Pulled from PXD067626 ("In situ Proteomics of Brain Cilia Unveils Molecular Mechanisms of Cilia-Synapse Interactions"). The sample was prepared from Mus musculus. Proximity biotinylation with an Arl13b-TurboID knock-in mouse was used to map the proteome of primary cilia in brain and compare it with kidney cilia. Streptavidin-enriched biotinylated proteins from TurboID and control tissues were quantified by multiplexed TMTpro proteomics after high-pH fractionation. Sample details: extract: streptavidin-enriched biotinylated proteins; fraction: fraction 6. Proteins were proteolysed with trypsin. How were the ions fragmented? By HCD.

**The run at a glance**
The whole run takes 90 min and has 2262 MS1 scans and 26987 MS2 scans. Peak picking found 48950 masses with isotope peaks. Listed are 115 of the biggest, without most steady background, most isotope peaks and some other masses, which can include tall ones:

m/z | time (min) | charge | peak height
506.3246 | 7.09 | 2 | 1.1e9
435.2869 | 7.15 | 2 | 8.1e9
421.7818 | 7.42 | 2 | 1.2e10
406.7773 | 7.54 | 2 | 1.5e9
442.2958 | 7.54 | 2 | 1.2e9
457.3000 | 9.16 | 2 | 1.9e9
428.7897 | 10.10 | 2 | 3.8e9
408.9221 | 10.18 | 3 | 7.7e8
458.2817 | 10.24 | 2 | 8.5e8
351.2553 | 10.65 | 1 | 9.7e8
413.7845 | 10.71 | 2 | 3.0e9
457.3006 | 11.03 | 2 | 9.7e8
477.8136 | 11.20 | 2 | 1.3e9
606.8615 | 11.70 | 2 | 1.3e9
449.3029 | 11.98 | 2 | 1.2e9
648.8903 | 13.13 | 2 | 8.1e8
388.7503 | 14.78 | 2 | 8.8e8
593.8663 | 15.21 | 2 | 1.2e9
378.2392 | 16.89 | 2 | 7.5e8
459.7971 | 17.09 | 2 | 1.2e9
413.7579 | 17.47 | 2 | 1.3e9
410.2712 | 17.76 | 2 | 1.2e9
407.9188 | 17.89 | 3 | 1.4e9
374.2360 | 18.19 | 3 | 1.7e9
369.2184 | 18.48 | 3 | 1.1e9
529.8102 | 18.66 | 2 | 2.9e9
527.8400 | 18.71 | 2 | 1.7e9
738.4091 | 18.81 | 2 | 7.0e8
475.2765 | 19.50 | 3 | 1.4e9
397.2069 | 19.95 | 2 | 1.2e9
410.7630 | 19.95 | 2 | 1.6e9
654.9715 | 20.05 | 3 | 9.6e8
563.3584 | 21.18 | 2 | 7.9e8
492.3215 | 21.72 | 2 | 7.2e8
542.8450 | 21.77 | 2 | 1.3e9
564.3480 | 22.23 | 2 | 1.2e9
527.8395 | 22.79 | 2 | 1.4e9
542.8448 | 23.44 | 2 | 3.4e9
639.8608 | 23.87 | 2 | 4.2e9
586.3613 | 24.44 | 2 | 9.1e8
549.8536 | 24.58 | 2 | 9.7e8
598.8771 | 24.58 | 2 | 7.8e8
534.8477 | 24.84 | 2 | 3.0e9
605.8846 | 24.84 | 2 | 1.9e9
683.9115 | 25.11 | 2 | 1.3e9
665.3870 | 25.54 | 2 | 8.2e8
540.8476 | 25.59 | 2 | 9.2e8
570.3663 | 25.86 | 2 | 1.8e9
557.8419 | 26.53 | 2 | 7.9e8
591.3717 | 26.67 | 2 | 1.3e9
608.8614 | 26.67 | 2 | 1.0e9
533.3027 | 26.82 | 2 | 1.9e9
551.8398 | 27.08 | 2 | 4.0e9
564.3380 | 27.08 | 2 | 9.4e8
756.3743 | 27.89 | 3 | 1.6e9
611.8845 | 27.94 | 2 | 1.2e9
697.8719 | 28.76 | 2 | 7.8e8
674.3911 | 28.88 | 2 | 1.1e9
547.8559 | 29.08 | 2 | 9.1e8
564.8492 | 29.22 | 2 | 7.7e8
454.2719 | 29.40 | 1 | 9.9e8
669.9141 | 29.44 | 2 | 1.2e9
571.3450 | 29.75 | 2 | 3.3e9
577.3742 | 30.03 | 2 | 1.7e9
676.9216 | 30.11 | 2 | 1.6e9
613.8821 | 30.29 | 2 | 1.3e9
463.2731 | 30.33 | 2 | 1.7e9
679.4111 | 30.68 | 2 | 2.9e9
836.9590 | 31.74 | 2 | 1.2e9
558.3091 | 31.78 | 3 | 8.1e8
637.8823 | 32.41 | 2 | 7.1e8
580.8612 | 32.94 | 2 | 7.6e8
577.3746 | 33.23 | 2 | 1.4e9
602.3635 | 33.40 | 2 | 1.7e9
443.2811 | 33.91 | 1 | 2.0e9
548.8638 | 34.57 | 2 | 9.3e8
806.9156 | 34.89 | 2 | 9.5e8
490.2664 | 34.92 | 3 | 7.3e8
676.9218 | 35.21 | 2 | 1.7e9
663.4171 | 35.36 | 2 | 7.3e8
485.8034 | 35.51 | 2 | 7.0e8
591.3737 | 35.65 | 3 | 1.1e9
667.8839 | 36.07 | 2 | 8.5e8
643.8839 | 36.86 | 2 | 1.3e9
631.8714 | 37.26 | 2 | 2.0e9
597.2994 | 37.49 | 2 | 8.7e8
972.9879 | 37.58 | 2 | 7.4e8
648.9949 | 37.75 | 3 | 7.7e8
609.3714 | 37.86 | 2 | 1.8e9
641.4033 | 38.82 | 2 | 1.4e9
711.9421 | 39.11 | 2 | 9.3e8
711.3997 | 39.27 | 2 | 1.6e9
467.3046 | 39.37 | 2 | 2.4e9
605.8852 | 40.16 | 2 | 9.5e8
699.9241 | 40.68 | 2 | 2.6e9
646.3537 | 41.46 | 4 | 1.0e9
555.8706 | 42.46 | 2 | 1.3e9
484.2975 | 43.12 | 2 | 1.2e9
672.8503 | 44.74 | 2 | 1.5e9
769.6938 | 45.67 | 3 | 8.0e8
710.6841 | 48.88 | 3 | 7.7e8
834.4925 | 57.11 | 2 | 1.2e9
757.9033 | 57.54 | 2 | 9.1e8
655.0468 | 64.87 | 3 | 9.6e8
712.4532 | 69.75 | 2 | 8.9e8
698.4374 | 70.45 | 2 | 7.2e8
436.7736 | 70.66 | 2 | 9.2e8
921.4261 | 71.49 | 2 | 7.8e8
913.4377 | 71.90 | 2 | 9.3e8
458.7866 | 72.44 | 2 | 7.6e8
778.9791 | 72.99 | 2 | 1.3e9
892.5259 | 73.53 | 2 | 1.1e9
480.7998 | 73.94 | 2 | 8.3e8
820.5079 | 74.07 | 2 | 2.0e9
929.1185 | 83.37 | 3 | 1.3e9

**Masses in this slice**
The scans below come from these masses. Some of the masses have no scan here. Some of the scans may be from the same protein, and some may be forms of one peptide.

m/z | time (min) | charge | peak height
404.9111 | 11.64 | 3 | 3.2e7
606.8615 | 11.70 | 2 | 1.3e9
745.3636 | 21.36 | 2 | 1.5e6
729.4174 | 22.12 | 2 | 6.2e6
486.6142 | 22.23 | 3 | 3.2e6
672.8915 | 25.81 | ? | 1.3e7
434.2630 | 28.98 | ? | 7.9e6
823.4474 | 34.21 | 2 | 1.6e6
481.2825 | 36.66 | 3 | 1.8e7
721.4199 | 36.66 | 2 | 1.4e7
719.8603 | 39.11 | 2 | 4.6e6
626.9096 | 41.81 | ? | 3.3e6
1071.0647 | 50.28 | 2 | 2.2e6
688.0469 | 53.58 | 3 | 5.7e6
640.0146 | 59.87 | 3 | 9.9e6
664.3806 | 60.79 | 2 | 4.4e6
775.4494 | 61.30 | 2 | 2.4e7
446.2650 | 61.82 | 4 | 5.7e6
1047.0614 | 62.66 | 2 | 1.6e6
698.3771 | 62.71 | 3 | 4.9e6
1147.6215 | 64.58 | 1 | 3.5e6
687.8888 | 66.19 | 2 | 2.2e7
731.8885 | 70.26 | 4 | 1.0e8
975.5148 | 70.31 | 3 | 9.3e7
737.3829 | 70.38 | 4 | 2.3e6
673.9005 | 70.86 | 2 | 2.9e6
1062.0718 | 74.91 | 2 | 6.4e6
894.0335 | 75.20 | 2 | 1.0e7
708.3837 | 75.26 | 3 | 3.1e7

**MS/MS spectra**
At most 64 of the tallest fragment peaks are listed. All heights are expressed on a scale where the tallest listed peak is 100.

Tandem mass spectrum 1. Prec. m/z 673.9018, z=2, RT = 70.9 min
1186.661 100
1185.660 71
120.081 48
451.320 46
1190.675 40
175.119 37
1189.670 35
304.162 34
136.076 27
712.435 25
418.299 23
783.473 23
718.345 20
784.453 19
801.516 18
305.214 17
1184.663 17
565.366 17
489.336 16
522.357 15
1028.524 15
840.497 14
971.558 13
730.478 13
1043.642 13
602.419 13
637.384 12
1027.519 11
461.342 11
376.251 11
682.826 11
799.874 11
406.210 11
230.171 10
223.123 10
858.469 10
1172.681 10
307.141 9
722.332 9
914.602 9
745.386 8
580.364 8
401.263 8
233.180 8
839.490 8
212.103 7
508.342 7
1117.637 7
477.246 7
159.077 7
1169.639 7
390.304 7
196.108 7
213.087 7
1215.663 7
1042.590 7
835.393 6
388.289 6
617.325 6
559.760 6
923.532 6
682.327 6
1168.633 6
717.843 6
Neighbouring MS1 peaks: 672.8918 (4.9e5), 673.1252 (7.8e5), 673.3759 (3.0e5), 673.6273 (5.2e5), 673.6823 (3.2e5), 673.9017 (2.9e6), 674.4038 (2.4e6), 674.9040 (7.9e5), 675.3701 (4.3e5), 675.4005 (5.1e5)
Match: [TMTpro]-ALLQALEER (confidence 0.99)
From: Vacuolar protein sorting 13D (Vps13d, B1ART2)
Assignments:
175.119,y1
304.162,y2
617.325,y5
745.386,y6
858.469,y7
971.558,y8
376.251,b1
489.336,b2
602.419,b3
730.478,b4
801.516,b5
914.602,b6
1043.642,b7
1172.681,b8
461.342,a2
305.214,tag ion

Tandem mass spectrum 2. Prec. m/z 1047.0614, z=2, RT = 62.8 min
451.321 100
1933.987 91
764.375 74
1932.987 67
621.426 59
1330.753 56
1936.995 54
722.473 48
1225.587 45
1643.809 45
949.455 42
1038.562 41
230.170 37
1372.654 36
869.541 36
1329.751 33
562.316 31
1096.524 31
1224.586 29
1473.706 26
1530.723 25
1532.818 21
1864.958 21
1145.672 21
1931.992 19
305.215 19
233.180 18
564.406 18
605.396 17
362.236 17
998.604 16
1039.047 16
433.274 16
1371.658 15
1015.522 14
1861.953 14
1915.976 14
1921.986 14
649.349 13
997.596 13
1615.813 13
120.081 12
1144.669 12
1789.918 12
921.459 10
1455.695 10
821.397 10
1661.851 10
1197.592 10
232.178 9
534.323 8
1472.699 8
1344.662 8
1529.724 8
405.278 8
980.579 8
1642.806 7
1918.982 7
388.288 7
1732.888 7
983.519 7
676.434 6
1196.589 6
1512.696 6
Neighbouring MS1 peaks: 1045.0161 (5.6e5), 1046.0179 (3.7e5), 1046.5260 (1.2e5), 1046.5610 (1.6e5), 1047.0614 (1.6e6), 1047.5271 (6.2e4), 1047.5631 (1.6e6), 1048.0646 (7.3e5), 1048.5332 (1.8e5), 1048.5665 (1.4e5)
Match: [TMTpro]-GAESDGQFQFTGIK[TMTpro] (confidence 0.99)
From: ATP synthase F(0) complex subunit k, mitochondrial (Atp5mk, Q78IK2)
Assignments:
451.321,y1
564.406,y2
621.426,y3
722.473,y4
869.541,y5
997.596,y6
1144.669,y7
1329.751,y9
362.236,b1
433.274,b2
562.316,b3
649.349,b4
764.375,b5
821.397,b6
949.455,b7
1096.524,b8
1224.586,b9
1371.658,b10
1472.699,b11
1529.724,b12
1642.806,b13
980.579,y6-NH3
1512.696,b12-NH3
405.278,a2
534.323,a3
921.459,a7
1196.589,a9
120.081,imm. F
305.215,tag ion
998.604,y6 iso1

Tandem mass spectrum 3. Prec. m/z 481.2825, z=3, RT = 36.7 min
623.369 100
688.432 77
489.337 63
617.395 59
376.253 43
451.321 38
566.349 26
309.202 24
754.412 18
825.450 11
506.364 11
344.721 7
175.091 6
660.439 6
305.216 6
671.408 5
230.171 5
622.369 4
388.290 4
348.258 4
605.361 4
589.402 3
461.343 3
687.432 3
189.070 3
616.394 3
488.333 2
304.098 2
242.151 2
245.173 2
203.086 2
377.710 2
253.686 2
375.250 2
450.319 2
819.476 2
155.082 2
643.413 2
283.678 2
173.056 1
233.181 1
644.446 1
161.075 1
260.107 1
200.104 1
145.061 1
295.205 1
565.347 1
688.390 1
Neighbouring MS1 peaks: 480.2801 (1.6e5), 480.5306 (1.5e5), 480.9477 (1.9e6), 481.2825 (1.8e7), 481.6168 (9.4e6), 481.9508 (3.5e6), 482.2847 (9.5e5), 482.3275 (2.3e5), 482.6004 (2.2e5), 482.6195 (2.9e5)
Match: [TMTpro]-AIQAMGDK[TMTpro] (confidence 0.99)
From: Propionyl-CoA carboxylase alpha chain, mitochondrial (Pcca, Q91ZA3)
Assignments:
451.321,y1
566.349,y2
283.678,y2++
623.369,y3
754.412,y4
377.710,y4++
825.450,y5
376.253,b1
489.337,b2
617.395,b3
688.432,b4
819.476,b5
605.361,y3-H2O
671.408,b4-NH3
348.258,a1
461.343,a2
589.402,a3
660.439,a4
145.061,internal GD-CO
161.075,internal MG-CO
173.056,internal GD
175.091,internal AM-CO
189.070,internal MG
200.104,internal QA
203.086,internal AM
242.151,internal IQ
260.107,internal AMG
304.098,internal MGD
305.216,tag ion

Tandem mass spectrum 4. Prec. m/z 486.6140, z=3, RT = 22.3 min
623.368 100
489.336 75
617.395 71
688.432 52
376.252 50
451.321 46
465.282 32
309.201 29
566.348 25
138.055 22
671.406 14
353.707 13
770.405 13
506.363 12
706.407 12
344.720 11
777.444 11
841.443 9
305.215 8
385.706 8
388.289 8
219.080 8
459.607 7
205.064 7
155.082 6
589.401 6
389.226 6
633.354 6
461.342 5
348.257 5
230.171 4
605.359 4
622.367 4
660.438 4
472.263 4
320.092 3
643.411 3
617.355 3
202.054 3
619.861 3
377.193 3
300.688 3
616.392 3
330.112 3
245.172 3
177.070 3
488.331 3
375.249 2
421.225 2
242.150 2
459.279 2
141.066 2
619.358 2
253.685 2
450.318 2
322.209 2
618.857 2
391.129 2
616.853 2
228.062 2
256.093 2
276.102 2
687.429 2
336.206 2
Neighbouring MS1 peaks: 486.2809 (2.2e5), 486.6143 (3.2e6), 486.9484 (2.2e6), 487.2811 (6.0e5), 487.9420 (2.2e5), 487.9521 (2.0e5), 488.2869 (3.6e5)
Relative to scan 3, this peptide measures about 15.99 Da heavier. Recurring here: that scan's b1, b2, b3, b4, y1, y2 and y3. Moved by the same mass, divided by the ion's charge: scan 3's y4 to 770.405, y4++ to 385.706, y5 to 841.443.
Match: [TMTpro]-AIQAM[Oxidation]GDK[TMTpro] (confidence 0.99)
From: Propionyl-CoA carboxylase alpha chain, mitochondrial (Pcca, Q91ZA3)
Assignments:
451.321,y1
566.348,y2
623.368,y3
770.405,y4
385.706,y4++
841.443,y5
421.225,y5++
376.252,b1
489.336,b2
617.395,b3
688.432,b4
605.359,y3-H2O
706.407,y4-CH4SO
353.707,y4-CH4SO++
377.193,y4-NH3++
777.444,y5-CH4SO
389.226,y5-CH4SO++
671.406,b4-NH3
348.257,a1
461.342,a2
589.401,a3
660.438,a4
465.282,precursor-CH4SO+++
177.070,internal M[Oxidation]G-CO
205.064,internal M[Oxidation]G
219.080,internal AM[Oxidation]
242.150,internal IQ
276.102,internal AM[Oxidation]G
320.092,internal M[Oxidation]GD
391.129,internal AM[Oxidation]GD
305.215,tag ion

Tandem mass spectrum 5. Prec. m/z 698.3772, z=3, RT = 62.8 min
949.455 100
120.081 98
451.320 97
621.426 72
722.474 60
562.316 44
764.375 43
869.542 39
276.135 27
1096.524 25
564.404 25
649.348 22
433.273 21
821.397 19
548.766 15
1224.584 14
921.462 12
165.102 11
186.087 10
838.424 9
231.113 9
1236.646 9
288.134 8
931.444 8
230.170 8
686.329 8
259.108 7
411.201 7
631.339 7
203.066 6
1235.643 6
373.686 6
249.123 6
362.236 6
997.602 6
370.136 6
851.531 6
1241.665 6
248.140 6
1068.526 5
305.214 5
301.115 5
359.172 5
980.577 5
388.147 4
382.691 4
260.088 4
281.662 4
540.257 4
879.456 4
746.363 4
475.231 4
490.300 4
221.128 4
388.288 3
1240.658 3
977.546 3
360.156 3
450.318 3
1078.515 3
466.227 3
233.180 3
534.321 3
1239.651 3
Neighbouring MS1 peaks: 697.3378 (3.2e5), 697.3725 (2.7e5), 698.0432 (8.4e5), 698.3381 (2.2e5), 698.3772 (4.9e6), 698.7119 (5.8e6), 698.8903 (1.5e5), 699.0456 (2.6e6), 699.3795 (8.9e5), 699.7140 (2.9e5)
Same neutral mass as scan 2, at another charge and at about the same time. The peaks in common include that scan's b8, b9, y1, y2, y3, y4, y5 and y6.
Match: [TMTpro]-GAESDGQFQFTGIK[TMTpro] (confidence 0.99)
From: ATP synthase F(0) complex subunit k, mitochondrial (Atp5mk, Q78IK2)
Assignments:
451.320,y1
564.404,y2
621.426,y3
722.474,y4
869.542,y5
997.602,y6
362.236,b1
433.273,b2
562.316,b3
649.348,b4
764.375,b5
821.397,b6
949.455,b7
1096.524,b8
1224.584,b9
851.531,y5-H2O
980.577,y6-NH3
490.300,y6-H2O++
631.339,b4-H2O
746.363,b5-H2O
931.444,b7-H2O
1078.515,b8-H2O
534.321,a3
921.462,a7
1068.526,a8
186.087,internal GQ
203.066,internal SD
221.128,internal FT-CO
231.113,internal FT-H2O
248.140,internal QF-CO
249.123,internal FT
260.088,internal SDG
276.135,internal QF
301.115,internal DGQ
388.147,internal SDGQ
120.081,imm. F
305.214,tag ion

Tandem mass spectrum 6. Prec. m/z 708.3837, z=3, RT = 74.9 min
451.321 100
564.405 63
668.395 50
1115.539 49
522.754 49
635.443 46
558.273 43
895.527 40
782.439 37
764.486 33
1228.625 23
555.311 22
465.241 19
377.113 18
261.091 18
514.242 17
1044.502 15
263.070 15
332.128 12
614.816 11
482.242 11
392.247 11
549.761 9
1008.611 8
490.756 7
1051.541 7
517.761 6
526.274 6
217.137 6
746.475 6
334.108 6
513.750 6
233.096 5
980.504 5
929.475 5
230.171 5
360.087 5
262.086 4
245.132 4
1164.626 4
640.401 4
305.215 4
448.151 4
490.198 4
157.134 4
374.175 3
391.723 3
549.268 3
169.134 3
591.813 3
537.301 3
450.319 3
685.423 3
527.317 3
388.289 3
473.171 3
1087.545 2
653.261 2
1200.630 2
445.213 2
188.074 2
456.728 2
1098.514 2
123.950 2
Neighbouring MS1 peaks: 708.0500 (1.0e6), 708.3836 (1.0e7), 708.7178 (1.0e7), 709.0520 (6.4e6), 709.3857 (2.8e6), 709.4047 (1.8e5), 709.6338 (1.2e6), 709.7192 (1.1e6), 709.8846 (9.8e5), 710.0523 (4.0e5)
Match: [TMTpro]-SYLNM[Oxidation]DAIMEAIK[TMTpro] (confidence 0.99)
From: Propionyl-CoA carboxylase alpha chain, mitochondrial (Pcca, Q91ZA3)
Assignments:
451.321,y1
564.405,y2
635.443,y3
764.486,y4
895.527,y5
1008.611,y6
392.247,b1
555.311,b2
668.395,b3
782.439,b4
929.475,b5
1044.502,b6
1115.539,b7
1228.625,b8
746.475,y4-H2O
537.301,b2-H2O
980.504,b6-CH4SO
1051.541,b7-CH4SO
1098.514,b7-NH3
1164.626,b8-CH4SO
527.317,a2
640.401,a3
1087.545,a7
1200.630,a8
217.137,internal IM-CO
233.096,internal ME-CO
245.132,internal IM
261.091,internal ME
262.086,internal NM[Oxidation]
263.070,internal M[Oxidation]D
332.128,internal MEA
334.108,internal M[Oxidation]DA
374.175,internal IME
377.113,internal NM[Oxidation]D
445.213,internal AIME
448.151,internal NM[Oxidation]DA
490.198,internal LNM[Oxidation]D
305.215,tag ion

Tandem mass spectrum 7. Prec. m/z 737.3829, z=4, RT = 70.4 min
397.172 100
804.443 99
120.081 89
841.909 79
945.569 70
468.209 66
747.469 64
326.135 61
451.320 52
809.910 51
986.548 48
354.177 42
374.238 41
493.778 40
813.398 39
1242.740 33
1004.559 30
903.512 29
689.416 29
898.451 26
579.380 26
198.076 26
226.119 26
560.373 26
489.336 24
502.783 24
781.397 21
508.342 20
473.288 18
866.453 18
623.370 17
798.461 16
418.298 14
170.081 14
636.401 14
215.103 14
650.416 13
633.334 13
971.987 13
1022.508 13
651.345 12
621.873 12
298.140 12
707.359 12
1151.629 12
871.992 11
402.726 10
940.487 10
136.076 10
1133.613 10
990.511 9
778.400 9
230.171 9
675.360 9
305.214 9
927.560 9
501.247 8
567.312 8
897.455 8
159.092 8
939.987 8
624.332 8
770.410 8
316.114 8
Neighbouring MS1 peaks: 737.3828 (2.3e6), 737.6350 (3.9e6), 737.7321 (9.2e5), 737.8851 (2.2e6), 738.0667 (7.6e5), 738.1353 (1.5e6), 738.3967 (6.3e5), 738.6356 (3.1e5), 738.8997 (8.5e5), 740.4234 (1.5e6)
Compared with scan 4, this peptide measures about 1488.68 Da heavier. Shared peaks include scan 4's y1, y3 and y4.
Match: [TMTpro]-LAAEDVTFIGPDTHAIQAM[Oxidation]GDK[TMTpro] + a sodium ion in place of a proton (+21.982 Da) (site open) (confidence 0.90)
From: Propionyl-CoA carboxylase alpha chain, mitochondrial (Pcca, Q91ZA3)
Assignments:
451.320,y1
623.370,y3
770.410,y4
813.398,y12++
841.909,y13++
898.451,y14++
971.987,y15++
1022.508,y16++
418.298,b1
489.336,b2
560.373,b3
689.416,b4
804.443,b5
903.512,b6
1004.559,b7
1151.629,b8
897.455,b14++
781.397,y12-CH4SO++
809.910,y13-CH4SO++
866.453,y14-CH4SO++
939.987,y15-CH4SO++
990.511,y16-CH4SO++
986.548,b7-H2O
1133.613,b8-H2O
316.114,internal AED
120.081,imm. F
305.214,tag ion
940.487,y15-CH4SO++ iso1

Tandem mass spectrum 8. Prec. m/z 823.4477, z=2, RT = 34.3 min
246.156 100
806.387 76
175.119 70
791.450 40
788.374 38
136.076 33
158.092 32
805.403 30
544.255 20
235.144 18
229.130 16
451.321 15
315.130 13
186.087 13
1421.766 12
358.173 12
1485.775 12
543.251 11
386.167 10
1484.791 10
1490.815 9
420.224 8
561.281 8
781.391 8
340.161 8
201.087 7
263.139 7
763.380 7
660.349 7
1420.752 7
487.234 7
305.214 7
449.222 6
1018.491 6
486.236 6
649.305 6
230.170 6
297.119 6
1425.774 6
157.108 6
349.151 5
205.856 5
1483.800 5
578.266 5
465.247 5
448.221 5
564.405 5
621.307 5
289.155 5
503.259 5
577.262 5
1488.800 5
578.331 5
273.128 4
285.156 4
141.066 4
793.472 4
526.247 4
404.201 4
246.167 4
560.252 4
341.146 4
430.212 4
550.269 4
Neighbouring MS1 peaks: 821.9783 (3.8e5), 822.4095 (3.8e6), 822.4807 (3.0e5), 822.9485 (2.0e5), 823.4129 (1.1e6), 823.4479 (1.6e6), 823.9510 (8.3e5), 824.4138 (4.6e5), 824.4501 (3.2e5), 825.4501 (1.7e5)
Match: no peptide assigned

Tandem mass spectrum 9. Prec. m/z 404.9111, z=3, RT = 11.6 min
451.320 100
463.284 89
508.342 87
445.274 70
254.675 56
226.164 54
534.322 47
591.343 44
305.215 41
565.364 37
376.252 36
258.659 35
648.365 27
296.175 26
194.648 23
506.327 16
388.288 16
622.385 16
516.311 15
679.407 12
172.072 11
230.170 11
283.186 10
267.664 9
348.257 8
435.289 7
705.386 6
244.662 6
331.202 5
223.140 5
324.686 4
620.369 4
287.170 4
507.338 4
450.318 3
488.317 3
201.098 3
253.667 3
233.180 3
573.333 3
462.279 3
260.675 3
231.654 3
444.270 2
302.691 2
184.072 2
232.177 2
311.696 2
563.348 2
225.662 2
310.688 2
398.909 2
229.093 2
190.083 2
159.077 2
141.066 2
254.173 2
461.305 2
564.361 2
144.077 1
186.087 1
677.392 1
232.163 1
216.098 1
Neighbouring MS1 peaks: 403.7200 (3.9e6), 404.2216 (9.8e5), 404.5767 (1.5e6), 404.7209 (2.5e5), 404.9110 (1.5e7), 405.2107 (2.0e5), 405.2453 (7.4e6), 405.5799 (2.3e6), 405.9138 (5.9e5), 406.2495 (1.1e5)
Match: [TMTpro]-ASAGGGGK[TMTpro] (confidence 0.99)
From: Propionyl-CoA carboxylase alpha chain, mitochondrial (Pcca, Q91ZA3)
Assignments:
451.320,y1
226.164,y1++
508.342,y2
254.675,y2++
565.364,y3
283.186,y3++
622.385,y4
311.696,y4++
679.407,y5
376.252,b1
463.284,b2
534.322,b3
591.343,b4
648.365,b5
705.386,b6
445.274,b2-H2O
516.311,b3-H2O
573.333,b4-H2O
348.257,a1
435.289,a2
506.327,a3
563.348,a4
620.369,a5
677.392,a6
398.909,precursor-H2O+++
141.066,internal SA-H2O
159.077,internal SA
172.072,internal GGG
186.087,internal AGG
216.098,internal SAG
229.093,internal GGGG
305.215,tag ion

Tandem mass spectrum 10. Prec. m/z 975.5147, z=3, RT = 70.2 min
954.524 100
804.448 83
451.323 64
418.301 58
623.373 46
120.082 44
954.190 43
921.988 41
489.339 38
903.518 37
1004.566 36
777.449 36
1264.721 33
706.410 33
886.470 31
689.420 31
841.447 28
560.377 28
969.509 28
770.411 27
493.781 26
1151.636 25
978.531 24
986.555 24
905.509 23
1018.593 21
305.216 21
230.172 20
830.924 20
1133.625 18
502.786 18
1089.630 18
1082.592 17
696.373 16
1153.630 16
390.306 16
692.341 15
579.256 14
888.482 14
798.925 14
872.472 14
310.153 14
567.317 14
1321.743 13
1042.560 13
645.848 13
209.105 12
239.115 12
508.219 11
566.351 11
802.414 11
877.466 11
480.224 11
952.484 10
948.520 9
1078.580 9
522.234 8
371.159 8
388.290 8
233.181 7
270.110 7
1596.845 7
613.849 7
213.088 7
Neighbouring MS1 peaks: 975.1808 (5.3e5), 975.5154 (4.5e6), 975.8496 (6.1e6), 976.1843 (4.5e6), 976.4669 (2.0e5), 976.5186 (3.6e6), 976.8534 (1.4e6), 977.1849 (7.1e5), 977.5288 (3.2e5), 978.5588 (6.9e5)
Compared with scan 7, the neutral mass is about 21.98 Da lighter. Shared peaks include that scan's b4, b5, b6, b7, b8, y1, y3 and y4. Shifted by that mass, divided by the ion's charge: scan 7's b14++ to 886.470, y12++ to 802.414, y13++ to 830.924.
Match: [TMTpro]-LAAEDVTFIGPDTHAIQAM[Oxidation]GDK[TMTpro] (confidence 0.99)
From: Propionyl-CoA carboxylase alpha chain, mitochondrial (Pcca, Q91ZA3)
Assignments:
451.323,y1
566.351,y2
623.373,y3
770.411,y4
841.447,y5
969.509,y6
1082.592,y7
1153.630,y8
645.848,y9++
696.373,y10++
802.414,y12++
830.924,y13++
418.301,b1
489.339,b2
560.377,b3
689.420,b4
804.448,b5
903.518,b6
1004.566,b7
1151.636,b8
1264.721,b9
1321.743,b10
886.470,b14++
921.988,b15++
978.531,b16++
1042.560,b17++
706.410,y4-CH4SO
777.449,y5-CH4SO
905.509,y6-CH4SO
952.484,y6-NH3
1018.593,y7-CH4SO
1089.630,y8-CH4SO
613.849,y9-CH4SO++
1596.845,y13-CH4SO
798.925,y13-CH4SO++
986.555,b7-H2O
1133.625,b8-H2O
877.466,b14-H2O++
390.306,a1
954.190,precursor-CH4SO+++
209.105,internal HA
213.088,internal PD
239.115,internal TH
270.110,internal GPD
310.153,internal THA
371.159,internal GPDT
522.234,internal PDTHA
120.082,imm. F
305.216,tag ion
954.524,precursor-CH4SO+++ iso1

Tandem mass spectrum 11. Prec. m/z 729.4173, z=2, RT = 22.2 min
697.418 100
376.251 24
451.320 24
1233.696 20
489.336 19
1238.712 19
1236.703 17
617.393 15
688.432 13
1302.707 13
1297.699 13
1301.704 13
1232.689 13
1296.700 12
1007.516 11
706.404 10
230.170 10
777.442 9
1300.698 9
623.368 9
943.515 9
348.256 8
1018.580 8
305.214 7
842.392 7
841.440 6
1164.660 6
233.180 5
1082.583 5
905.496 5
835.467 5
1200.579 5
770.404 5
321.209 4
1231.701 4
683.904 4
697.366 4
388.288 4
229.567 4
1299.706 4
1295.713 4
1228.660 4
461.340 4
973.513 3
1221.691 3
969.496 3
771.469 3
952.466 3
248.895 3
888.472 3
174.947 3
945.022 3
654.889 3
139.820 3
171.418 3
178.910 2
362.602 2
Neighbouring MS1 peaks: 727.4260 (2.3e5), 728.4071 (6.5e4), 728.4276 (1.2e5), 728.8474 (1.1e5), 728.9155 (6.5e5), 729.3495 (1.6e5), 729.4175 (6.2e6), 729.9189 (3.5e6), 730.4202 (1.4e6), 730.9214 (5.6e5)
The same neutral mass as scan 4, at another charge and at about the same time. Shared peaks include scan 4's b1, b2, b3, b4, y1, y3, y4 and y5.
Match: [TMTpro]-AIQAM[Oxidation]GDK[TMTpro] (confidence 0.99)
From: Propionyl-CoA carboxylase alpha chain, mitochondrial (Pcca, Q91ZA3)
Assignments:
451.320,y1
623.368,y3
770.404,y4
841.440,y5
969.496,y6
1082.583,y7
376.251,b1
489.336,b2
617.393,b3
688.432,b4
835.467,b5
1007.516,b7
706.404,y4-CH4SO
777.442,y5-CH4SO
905.496,y6-CH4SO
952.466,y6-NH3
1018.580,y7-CH4SO
771.469,b5-CH4SO
943.515,b7-CH4SO
348.256,a1
461.340,a2
697.418,precursor-CH4SO++
305.214,tag ion

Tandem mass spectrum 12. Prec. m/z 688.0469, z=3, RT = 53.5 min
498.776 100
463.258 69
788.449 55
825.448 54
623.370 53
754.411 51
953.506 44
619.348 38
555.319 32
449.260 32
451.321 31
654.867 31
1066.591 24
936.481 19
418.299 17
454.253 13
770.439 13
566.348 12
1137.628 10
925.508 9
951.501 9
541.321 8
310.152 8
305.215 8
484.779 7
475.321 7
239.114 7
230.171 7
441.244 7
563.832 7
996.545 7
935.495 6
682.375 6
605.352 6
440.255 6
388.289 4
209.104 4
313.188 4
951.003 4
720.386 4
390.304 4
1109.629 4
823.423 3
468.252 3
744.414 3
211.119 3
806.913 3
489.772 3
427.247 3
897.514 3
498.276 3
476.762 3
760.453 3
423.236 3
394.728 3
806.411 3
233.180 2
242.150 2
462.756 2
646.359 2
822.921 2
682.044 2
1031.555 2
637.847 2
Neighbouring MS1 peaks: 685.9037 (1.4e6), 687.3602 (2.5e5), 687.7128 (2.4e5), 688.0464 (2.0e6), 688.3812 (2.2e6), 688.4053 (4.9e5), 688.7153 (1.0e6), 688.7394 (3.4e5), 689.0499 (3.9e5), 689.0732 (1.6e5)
Compared with scan 3, this peptide measures about 620.29 Da heavier. Recurring here: that scan's y1, y2, y3, y4 and y5. Shifted by that mass: scan 3's b1 to 996.545 (b7 here), b2 to 1109.629 (b8 here).
Match: [TMTpro]-IGPDTHAIQAMGDK[TMTpro] (confidence 0.99)
From: Propionyl-CoA carboxylase alpha chain, mitochondrial (Pcca, Q91ZA3)
Assignments:
451.321,y1
566.348,y2
623.370,y3
754.411,y4
825.448,y5
953.506,y6
1066.591,y7
1137.628,y8
637.847,y9++
822.921,y13++
418.299,b1
475.321,b2
788.449,b5
925.508,b6
463.258,b6++
996.545,b7
498.776,b7++
1109.629,b8
555.319,b8++
619.348,b9++
654.867,b10++
720.386,b11++
806.411,b13++
935.495,y6-H2O
936.481,y6-NH3
468.252,y6-H2O++
770.439,b5-H2O
454.253,b6-H2O++
489.772,b7-H2O++
646.359,b10-NH3++
390.304,a1
760.453,a5
897.514,a6
682.044,precursor-H2O+++
682.375,precursor-NH3+++
209.104,internal HA
211.119,internal TH-CO
239.114,internal TH
242.150,internal IQ
310.152,internal THA
313.188,internal AIQ
423.236,internal THAI
305.215,tag ion
806.913,b13++ iso1
823.423,y13++ iso1

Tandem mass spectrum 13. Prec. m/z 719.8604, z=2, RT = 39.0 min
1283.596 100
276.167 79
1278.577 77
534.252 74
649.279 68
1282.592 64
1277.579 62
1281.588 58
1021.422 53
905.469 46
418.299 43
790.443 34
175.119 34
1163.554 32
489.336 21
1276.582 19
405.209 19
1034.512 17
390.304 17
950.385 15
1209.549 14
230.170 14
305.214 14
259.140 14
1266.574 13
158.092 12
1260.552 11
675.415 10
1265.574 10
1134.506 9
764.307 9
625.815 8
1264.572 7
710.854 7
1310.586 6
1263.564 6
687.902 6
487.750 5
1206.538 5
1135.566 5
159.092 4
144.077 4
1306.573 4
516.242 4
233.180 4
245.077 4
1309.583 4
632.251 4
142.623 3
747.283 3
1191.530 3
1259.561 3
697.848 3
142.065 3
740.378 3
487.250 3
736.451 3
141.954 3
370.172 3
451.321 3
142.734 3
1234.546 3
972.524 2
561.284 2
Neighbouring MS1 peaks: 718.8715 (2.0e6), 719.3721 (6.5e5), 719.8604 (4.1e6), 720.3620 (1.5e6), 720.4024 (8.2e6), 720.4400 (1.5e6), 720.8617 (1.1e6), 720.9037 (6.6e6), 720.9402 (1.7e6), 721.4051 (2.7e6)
Match: [TMTpro]-IAWDDEETR (confidence 0.99)
From: Propionyl-CoA carboxylase alpha chain, mitochondrial (Pcca, Q91ZA3)
Assignments:
175.119,y1
276.167,y2
405.209,y3
534.252,y4
649.279,y5
764.307,y6
950.385,y7
1021.422,y8
418.299,b1
489.336,b2
675.415,b3
790.443,b4
905.469,b5
1034.512,b6
1163.554,b7
158.092,y1-NH3
259.140,y2-NH3
516.242,y4-H2O
632.251,y5-NH3
747.283,y6-NH3
390.304,a1
1135.566,a7
710.854,precursor-H2O++
245.077,internal DE
159.092,imm. W
305.214,tag ion

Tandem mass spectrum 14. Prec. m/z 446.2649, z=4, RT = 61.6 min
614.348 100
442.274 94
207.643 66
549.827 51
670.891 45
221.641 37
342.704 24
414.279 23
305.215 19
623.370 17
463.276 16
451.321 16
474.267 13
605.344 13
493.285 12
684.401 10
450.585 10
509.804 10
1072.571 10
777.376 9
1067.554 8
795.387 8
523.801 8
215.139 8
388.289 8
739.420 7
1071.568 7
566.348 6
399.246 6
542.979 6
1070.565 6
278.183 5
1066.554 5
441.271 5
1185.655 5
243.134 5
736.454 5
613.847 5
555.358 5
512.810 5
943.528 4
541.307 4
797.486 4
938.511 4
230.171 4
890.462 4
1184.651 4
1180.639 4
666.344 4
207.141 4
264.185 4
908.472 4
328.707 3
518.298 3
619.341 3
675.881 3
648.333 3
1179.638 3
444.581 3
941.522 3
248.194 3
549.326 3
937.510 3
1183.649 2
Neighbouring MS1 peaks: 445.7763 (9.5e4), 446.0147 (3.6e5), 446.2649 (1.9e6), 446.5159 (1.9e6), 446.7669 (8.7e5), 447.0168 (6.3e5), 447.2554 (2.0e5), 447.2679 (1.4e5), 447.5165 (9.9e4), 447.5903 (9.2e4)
Match: none found

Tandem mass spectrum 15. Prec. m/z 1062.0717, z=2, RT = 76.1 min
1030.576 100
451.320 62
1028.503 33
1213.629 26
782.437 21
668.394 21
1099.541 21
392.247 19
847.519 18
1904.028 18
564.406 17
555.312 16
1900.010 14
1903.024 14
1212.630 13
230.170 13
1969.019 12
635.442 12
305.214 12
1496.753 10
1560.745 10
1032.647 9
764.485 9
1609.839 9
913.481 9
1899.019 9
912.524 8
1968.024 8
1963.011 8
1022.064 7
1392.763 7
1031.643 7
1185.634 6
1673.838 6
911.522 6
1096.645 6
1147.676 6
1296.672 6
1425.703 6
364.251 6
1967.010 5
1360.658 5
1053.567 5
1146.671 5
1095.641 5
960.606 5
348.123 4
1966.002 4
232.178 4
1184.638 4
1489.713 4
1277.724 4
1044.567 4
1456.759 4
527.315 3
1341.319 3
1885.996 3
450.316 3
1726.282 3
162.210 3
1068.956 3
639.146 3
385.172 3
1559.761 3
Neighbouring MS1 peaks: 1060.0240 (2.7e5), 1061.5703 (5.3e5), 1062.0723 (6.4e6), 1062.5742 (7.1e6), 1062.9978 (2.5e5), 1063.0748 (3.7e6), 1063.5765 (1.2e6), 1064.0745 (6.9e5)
Same neutral mass as scan 6, at another charge. A modification may sit on another residue here, which would move the fragments between the two sites. Shared peaks include that scan's b1, b2, b3, b4, y1, y2, y3 and y4.
Match: [TMTpro]-SYLNMDAIM[Oxidation]EAIK[TMTpro] (confidence 0.99)
From: Propionyl-CoA carboxylase alpha chain, mitochondrial (Pcca, Q91ZA3)
Assignments:
451.320,y1
564.406,y2
635.442,y3
764.485,y4
911.522,y5
1095.641,y7
392.247,b1
555.312,b2
668.394,b3
782.437,b4
913.481,b5
1028.503,b6
1099.541,b7
1212.630,b8
847.519,y5-CH4SO
960.606,y6-CH4SO
1031.643,y7-CH4SO
1146.671,y8-CH4SO
364.251,a1
527.315,a2
1184.638,a8
1053.567,precursor-NH3++
348.123,internal M[Oxidation]EA
305.214,tag ion
1096.645,y7 iso1
1147.676,y8-CH4SO iso1

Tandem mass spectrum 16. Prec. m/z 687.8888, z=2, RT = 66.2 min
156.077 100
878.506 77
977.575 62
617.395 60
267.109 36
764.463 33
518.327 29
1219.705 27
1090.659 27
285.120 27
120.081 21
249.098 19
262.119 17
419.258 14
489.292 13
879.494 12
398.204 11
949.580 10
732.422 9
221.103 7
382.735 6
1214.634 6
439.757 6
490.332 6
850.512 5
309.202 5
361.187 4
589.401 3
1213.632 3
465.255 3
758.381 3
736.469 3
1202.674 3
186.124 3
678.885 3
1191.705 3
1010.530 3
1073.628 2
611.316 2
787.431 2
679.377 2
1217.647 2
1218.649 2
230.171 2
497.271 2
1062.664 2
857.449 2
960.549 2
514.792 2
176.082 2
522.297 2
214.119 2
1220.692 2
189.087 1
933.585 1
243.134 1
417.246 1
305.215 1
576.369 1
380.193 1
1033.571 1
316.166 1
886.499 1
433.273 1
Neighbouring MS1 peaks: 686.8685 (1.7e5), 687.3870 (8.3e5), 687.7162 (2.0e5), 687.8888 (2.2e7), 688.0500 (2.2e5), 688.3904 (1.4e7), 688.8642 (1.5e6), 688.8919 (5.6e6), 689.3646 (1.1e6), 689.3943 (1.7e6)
Match: [TMTpro]-NVVFNVIEH (confidence 0.99)
From: Synaptosomal-associated protein 47 (Snap47, Q8R570)
Assignments:
156.077,y1
285.120,y2
398.204,y3
497.271,y4
611.316,y5
758.381,y6
857.449,y7
419.258,b1
518.327,b2
617.395,b3
764.463,b4
878.506,b5
977.575,b6
1090.659,b7
1219.705,b8
267.109,y2-H2O
380.193,y3-H2O
960.549,b6-NH3
1073.628,b7-NH3
1202.674,b8-NH3
490.332,a2
589.401,a3
736.469,a4
850.512,a5
949.580,a6
1062.664,a7
1191.705,a8
678.885,precursor-H2O++
679.377,precursor-NH3++
186.124,internal NV-CO
214.119,internal NV
243.134,internal IE
262.119,internal FN
361.187,internal VFN
120.081,imm. F
305.215,tag ion

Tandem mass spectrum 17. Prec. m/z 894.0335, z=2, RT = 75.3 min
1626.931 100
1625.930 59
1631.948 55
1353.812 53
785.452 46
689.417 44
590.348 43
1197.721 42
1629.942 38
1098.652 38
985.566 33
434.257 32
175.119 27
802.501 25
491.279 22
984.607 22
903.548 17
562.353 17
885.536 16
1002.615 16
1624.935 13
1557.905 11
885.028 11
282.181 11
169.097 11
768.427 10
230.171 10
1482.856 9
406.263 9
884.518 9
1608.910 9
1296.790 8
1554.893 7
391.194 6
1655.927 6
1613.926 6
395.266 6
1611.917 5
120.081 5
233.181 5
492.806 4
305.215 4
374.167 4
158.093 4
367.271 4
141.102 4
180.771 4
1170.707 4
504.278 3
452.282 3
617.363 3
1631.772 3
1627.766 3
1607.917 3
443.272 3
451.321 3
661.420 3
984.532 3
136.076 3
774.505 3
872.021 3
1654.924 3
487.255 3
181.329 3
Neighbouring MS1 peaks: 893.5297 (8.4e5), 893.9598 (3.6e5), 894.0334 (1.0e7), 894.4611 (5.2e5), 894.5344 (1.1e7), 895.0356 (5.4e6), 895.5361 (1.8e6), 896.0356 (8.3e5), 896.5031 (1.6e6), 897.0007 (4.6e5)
Match: [TMTpro]-EGVVITVPAIISER (confidence 0.99)
From: Synaptosomal-associated protein 47 (Snap47, Q8R570)
Assignments:
175.119,y1
391.194,y3
504.278,y4
617.363,y5
785.452,y7
884.518,y8
985.566,y9
1098.652,y10
1197.721,y11
1296.790,y12
1353.812,y13
434.257,b1
491.279,b2
590.348,b3
689.417,b4
802.501,b5
903.548,b6
1002.615,b7
1170.707,b9
158.093,y1-NH3
374.167,y3-NH3
487.255,y4-NH3
768.427,y7-NH3
984.607,b7-H2O
406.263,a1
562.353,a3
661.420,a4
774.505,a5
885.028,precursor-H2O++
141.102,internal PA-CO
169.097,internal PA
282.181,internal PAI
395.266,internal PAII
305.215,tag ion
885.536,precursor-H2O++ iso1

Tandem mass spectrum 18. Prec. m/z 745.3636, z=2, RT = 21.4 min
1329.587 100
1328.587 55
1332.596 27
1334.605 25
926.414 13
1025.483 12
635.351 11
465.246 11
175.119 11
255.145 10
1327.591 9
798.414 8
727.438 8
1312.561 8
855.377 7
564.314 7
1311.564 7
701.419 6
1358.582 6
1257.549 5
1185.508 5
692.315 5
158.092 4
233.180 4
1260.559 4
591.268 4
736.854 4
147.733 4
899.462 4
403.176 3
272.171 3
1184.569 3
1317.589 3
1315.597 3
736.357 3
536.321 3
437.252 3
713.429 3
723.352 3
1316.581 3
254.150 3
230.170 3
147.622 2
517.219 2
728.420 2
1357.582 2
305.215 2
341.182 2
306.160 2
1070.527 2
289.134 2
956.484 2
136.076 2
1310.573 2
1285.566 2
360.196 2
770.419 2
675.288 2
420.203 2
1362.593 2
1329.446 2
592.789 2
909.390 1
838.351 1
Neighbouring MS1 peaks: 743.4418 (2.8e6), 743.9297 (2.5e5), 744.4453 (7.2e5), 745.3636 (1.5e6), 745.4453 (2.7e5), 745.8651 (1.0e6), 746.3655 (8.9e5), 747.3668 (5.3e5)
Match: [TMTpro]-C[Carbamidomethyl]VAYTGNNMR (confidence 0.99)
From: Kinesin-like protein KIF3A (Kif3a, P28741)
Assignments:
175.119,y1
306.160,y2
420.203,y3
591.268,y5
692.315,y6
855.377,y7
926.414,y8
1025.483,y9
465.246,b1
564.314,b2
635.351,b3
798.414,b4
899.462,b5
956.484,b6
1070.527,b7
1184.569,b8
158.092,y1-NH3
289.134,y2-NH3
403.176,y3-NH3
517.219,y4-NH3
675.288,y6-NH3
838.351,y7-NH3
909.390,y8-NH3
437.252,a1
536.321,a2
770.419,a4
736.357,precursor-H2O++
736.854,precursor-NH3++
136.076,imm. Y
305.215,tag ion

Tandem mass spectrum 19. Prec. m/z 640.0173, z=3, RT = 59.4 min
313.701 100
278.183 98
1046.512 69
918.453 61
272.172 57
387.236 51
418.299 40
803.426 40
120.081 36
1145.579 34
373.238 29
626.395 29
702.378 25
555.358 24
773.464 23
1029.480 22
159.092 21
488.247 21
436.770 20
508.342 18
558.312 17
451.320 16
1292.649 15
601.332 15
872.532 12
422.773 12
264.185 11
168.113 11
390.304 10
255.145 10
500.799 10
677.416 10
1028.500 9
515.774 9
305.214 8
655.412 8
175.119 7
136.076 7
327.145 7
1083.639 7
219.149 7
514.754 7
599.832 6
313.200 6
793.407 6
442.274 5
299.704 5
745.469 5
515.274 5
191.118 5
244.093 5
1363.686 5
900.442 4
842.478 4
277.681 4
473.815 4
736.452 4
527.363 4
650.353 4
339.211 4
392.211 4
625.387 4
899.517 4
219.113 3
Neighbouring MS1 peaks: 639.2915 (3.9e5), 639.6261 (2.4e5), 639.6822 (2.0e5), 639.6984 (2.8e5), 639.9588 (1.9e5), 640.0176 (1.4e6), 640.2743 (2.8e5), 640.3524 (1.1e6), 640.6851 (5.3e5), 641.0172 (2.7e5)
Match: [TMTpro]-IHAFVQDTTLSEPR (confidence 0.99)
From: Cap-specific mRNA (nucleoside-2'-O-)-methyltransferase 1 (Cmtr1, Q9DBC3)
Assignments:
175.119,y1
272.172,y2
488.247,y4
601.332,y5
702.378,y6
803.426,y7
918.453,y8
1046.512,y9
1145.579,y10
1292.649,y11
1363.686,y12
418.299,b1
555.358,b2
278.183,b2++
626.395,b3
313.701,b3++
773.464,b4
387.236,b4++
872.532,b5
436.770,b5++
500.799,b6++
558.312,b7++
255.145,y2-NH3
900.442,y8-H2O
1028.500,y9-H2O
1029.480,y9-NH3
514.754,y9-H2O++
599.832,b8-H2O++
650.353,b9-H2O++
390.304,a1
527.363,a2
745.469,a4
191.118,internal AF-CO
219.113,internal AF
244.093,internal QD
120.081,imm. F
305.214,tag ion

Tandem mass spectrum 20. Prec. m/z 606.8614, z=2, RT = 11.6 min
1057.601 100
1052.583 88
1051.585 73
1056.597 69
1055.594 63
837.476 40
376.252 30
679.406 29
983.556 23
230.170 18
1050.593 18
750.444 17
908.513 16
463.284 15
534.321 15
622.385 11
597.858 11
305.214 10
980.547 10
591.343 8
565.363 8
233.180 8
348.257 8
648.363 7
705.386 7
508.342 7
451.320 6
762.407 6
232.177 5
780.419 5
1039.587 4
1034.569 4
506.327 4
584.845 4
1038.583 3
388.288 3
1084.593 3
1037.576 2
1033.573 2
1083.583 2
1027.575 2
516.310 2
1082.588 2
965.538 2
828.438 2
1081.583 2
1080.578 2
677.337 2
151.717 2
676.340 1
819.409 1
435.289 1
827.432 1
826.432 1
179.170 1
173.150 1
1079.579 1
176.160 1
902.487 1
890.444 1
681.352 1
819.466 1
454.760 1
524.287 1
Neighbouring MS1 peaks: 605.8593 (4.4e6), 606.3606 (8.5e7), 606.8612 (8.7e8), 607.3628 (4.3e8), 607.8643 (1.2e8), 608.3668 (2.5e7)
The same neutral mass as scan 9, in a different charge state and at about the same time. Shared peaks include that scan's b4, b5, b6, y1, y2, y3, y4 and y5.
Match: [TMTpro]-ASAGGGGK[TMTpro] (confidence 0.99)
From: Propionyl-CoA carboxylase alpha chain, mitochondrial (Pcca, Q91ZA3)
Assignments:
451.320,y1
508.342,y2
565.363,y3
622.385,y4
679.406,y5
750.444,y6
837.476,y7
376.252,b1
463.284,b2
534.321,b3
591.343,b4
648.363,b5
705.386,b6
762.407,b7
819.466,y7-H2O
516.310,b3-H2O
348.257,a1
435.289,a2
506.327,a3
597.858,precursor-H2O++
305.214,tag ion

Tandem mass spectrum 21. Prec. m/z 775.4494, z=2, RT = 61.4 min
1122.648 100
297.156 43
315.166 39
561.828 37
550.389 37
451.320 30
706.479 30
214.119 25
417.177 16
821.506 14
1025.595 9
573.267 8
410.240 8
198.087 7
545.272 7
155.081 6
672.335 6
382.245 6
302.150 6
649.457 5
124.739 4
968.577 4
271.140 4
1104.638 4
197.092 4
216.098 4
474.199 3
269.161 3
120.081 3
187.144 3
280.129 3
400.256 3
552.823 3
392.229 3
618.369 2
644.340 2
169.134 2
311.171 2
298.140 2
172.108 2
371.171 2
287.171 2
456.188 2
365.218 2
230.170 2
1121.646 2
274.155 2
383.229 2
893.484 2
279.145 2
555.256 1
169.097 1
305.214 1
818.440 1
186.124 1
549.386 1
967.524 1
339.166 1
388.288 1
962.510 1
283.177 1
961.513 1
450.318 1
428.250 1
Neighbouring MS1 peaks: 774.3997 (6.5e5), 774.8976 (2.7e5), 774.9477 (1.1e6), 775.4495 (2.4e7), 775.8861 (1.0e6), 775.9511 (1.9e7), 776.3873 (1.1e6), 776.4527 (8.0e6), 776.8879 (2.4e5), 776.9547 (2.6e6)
Match: VNTIPGFDGVVK[TMTpro] (confidence 0.99)
From: Propionyl-CoA carboxylase alpha chain, mitochondrial (Pcca, Q91ZA3)
Assignments:
451.320,y1
550.389,y2
649.457,y3
706.479,y4
821.506,y5
968.577,y6
1025.595,y7
1122.648,y8
561.828,y8++
618.369,y9++
214.119,b2
315.166,b3
428.250,b4
1104.638,y8-H2O
552.823,y8-H2O++
197.092,b2-NH3
297.156,b3-H2O
298.140,b3-NH3
410.240,b4-H2O
186.124,a2
287.171,a3
400.256,a4
155.081,internal PG
198.087,internal NT-H2O
216.098,internal NT
302.150,internal PGF
417.177,internal PGFD
474.199,internal PGFDG
573.267,internal PGFDGV
120.081,imm. F
305.214,tag ion

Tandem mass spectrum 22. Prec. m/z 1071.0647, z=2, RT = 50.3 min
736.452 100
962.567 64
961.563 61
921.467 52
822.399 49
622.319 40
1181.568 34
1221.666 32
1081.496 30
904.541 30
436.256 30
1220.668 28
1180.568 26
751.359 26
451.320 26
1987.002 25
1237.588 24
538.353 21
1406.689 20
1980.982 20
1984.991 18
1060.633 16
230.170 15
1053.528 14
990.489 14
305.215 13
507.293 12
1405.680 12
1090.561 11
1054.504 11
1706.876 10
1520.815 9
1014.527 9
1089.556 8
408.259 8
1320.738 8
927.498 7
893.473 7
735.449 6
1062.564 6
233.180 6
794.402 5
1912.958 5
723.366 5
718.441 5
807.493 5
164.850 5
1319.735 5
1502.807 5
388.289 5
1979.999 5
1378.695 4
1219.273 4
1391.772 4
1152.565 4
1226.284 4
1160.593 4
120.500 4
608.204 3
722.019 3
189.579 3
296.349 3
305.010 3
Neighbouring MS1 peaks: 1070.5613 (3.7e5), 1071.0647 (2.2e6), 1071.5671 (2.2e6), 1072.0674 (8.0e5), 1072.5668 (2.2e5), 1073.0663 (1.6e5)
Match: [TMTpro]-MADEAVC[Carbamidomethyl]VGPAPTSK[TMTpro] (confidence 0.99)
From: Propionyl-CoA carboxylase alpha chain, mitochondrial (Pcca, Q91ZA3)
Assignments:
451.320,y1
538.353,y2
736.452,y4
807.493,y5
904.541,y6
961.563,y7
1060.633,y8
1220.668,y9
1319.735,y10
436.256,b1
507.293,b2
622.319,b3
751.359,b4
822.399,b5
921.467,b6
1081.496,b7
1180.568,b8
1237.588,b9
1405.680,b11
718.441,y4-H2O
408.259,a1
723.366,a4
794.402,a5
893.473,a6
1152.565,a8
305.215,tag ion
962.567,y7 iso1
1181.568,b8 iso1
1221.666,y9 iso1
1320.738,y10 iso1

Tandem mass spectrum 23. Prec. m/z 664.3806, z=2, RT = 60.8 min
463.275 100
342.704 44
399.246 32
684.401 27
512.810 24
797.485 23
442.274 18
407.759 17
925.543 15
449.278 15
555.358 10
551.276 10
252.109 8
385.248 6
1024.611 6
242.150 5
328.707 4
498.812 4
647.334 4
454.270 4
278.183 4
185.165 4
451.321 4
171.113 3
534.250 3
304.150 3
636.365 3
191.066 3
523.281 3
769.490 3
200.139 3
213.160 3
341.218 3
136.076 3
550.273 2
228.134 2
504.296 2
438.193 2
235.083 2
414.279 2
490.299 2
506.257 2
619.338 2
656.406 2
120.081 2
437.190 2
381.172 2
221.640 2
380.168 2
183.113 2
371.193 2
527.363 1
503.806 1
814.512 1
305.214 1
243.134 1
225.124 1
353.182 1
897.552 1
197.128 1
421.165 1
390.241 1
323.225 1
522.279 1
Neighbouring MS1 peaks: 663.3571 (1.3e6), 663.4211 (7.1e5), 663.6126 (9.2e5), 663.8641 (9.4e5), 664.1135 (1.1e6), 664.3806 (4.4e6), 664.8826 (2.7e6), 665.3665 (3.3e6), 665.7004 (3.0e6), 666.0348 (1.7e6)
Match: [TMTpro]-HIEIQVLGD (confidence 0.99)
From: Propionyl-CoA carboxylase alpha chain, mitochondrial (Pcca, Q91ZA3)
Assignments:
191.066,y2
304.150,y3
442.274,b1
555.358,b2
684.401,b3
797.485,b4
399.246,b4++
925.543,b5
463.275,b5++
1024.611,b6
512.810,b6++
390.241,b4-H2O++
454.270,b5-H2O++
503.806,b6-H2O++
504.296,b6-NH3++
414.279,a1
527.363,a2
656.406,a3
769.490,a4
897.552,a5
171.113,internal LG
185.165,internal VL-CO
200.139,internal QV-CO
213.160,internal VL
225.124,internal IE-H2O
228.134,internal QV
242.150,internal IQ
243.134,internal IE
341.218,internal IQV
353.182,internal EIQ-H2O
371.193,internal EIQ
305.214,tag ion

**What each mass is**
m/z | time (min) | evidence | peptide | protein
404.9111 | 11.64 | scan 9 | [TMTpro]-ASAGGGGK[TMTpro] | Pcca
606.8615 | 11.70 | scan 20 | [TMTpro]-ASAGGGGK[TMTpro] | Pcca
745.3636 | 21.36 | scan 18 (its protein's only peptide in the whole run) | [TMTpro]-C[Carbamidomethyl]VAYTGNNMR | Kif3a (rests on one peptide)
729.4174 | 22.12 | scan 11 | [TMTpro]-AIQAM[Oxidation]GDK[TMTpro] | Pcca
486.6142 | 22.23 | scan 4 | [TMTpro]-AIQAM[Oxidation]GDK[TMTpro] | Pcca
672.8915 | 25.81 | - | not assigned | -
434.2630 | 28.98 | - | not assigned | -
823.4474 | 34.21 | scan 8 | not assigned | -
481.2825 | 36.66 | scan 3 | [TMTpro]-AIQAMGDK[TMTpro] | Pcca
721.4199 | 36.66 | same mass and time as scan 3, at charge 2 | [TMTpro]-AIQAMGDK[TMTpro] | Pcca
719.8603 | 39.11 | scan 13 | [TMTpro]-IAWDDEETR | Pcca
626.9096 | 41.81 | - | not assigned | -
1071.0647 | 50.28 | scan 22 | [TMTpro]-MADEAVC[Carbamidomethyl]VGPAPTSK[TMTpro] | Pcca
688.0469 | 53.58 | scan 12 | [TMTpro]-IGPDTHAIQAMGDK[TMTpro] | Pcca
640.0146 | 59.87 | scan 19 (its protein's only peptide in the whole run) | [TMTpro]-IHAFVQDTTLSEPR | Cmtr1 (rests on one peptide)
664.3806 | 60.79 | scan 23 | [TMTpro]-HIEIQVLGD | Pcca
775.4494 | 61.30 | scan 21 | VNTIPGFDGVVK[TMTpro] | Pcca
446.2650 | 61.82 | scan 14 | not assigned | -
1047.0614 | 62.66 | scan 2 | [TMTpro]-GAESDGQFQFTGIK[TMTpro] | Atp5mk
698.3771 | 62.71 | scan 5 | [TMTpro]-GAESDGQFQFTGIK[TMTpro] | Atp5mk
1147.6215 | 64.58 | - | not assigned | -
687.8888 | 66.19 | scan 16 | [TMTpro]-NVVFNVIEH | Snap47
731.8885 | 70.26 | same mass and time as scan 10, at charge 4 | [TMTpro]-LAAEDVTFIGPDTHAIQAM[Oxidation]GDK[TMTpro] | Pcca
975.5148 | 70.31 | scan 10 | [TMTpro]-LAAEDVTFIGPDTHAIQAM[Oxidation]GDK[TMTpro] | Pcca
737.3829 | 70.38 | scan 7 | [TMTpro]-LAAEDVTFIGPDTHAIQAM[Oxidation]GDK[TMTpro] with a sodium ion in place of a proton (+21.982 Da); the site is not settled | Pcca
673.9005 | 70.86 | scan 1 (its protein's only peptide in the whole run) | [TMTpro]-ALLQALEER | Vps13d (rests on one peptide)
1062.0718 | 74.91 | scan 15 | [TMTpro]-SYLNMDAIM[Oxidation]EAIK[TMTpro] | Pcca
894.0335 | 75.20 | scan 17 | [TMTpro]-EGVVITVPAIISER | Snap47
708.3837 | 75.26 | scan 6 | [TMTpro]-SYLNM[Oxidation]DAIMEAIK[TMTpro] | Pcca

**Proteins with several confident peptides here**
- Scans 3, 4, 6, 7, 9, 10, 11, 12, 13, 15, 20, 21, 22 and 23: 9 peptides of Propionyl-CoA carboxylase alpha chain, mitochondrial (Pcca, Q91ZA3). These scans cover residues 101-128, 152-173, 185-196, 216-223, 227-235 and 265-273 of its 724 residues.
- Scans 16 and 17: 2 peptides of Synaptosomal-associated protein 47 (Snap47, Q8R570). These scans cover residues 88-96 and 206-219 of its 413 residues.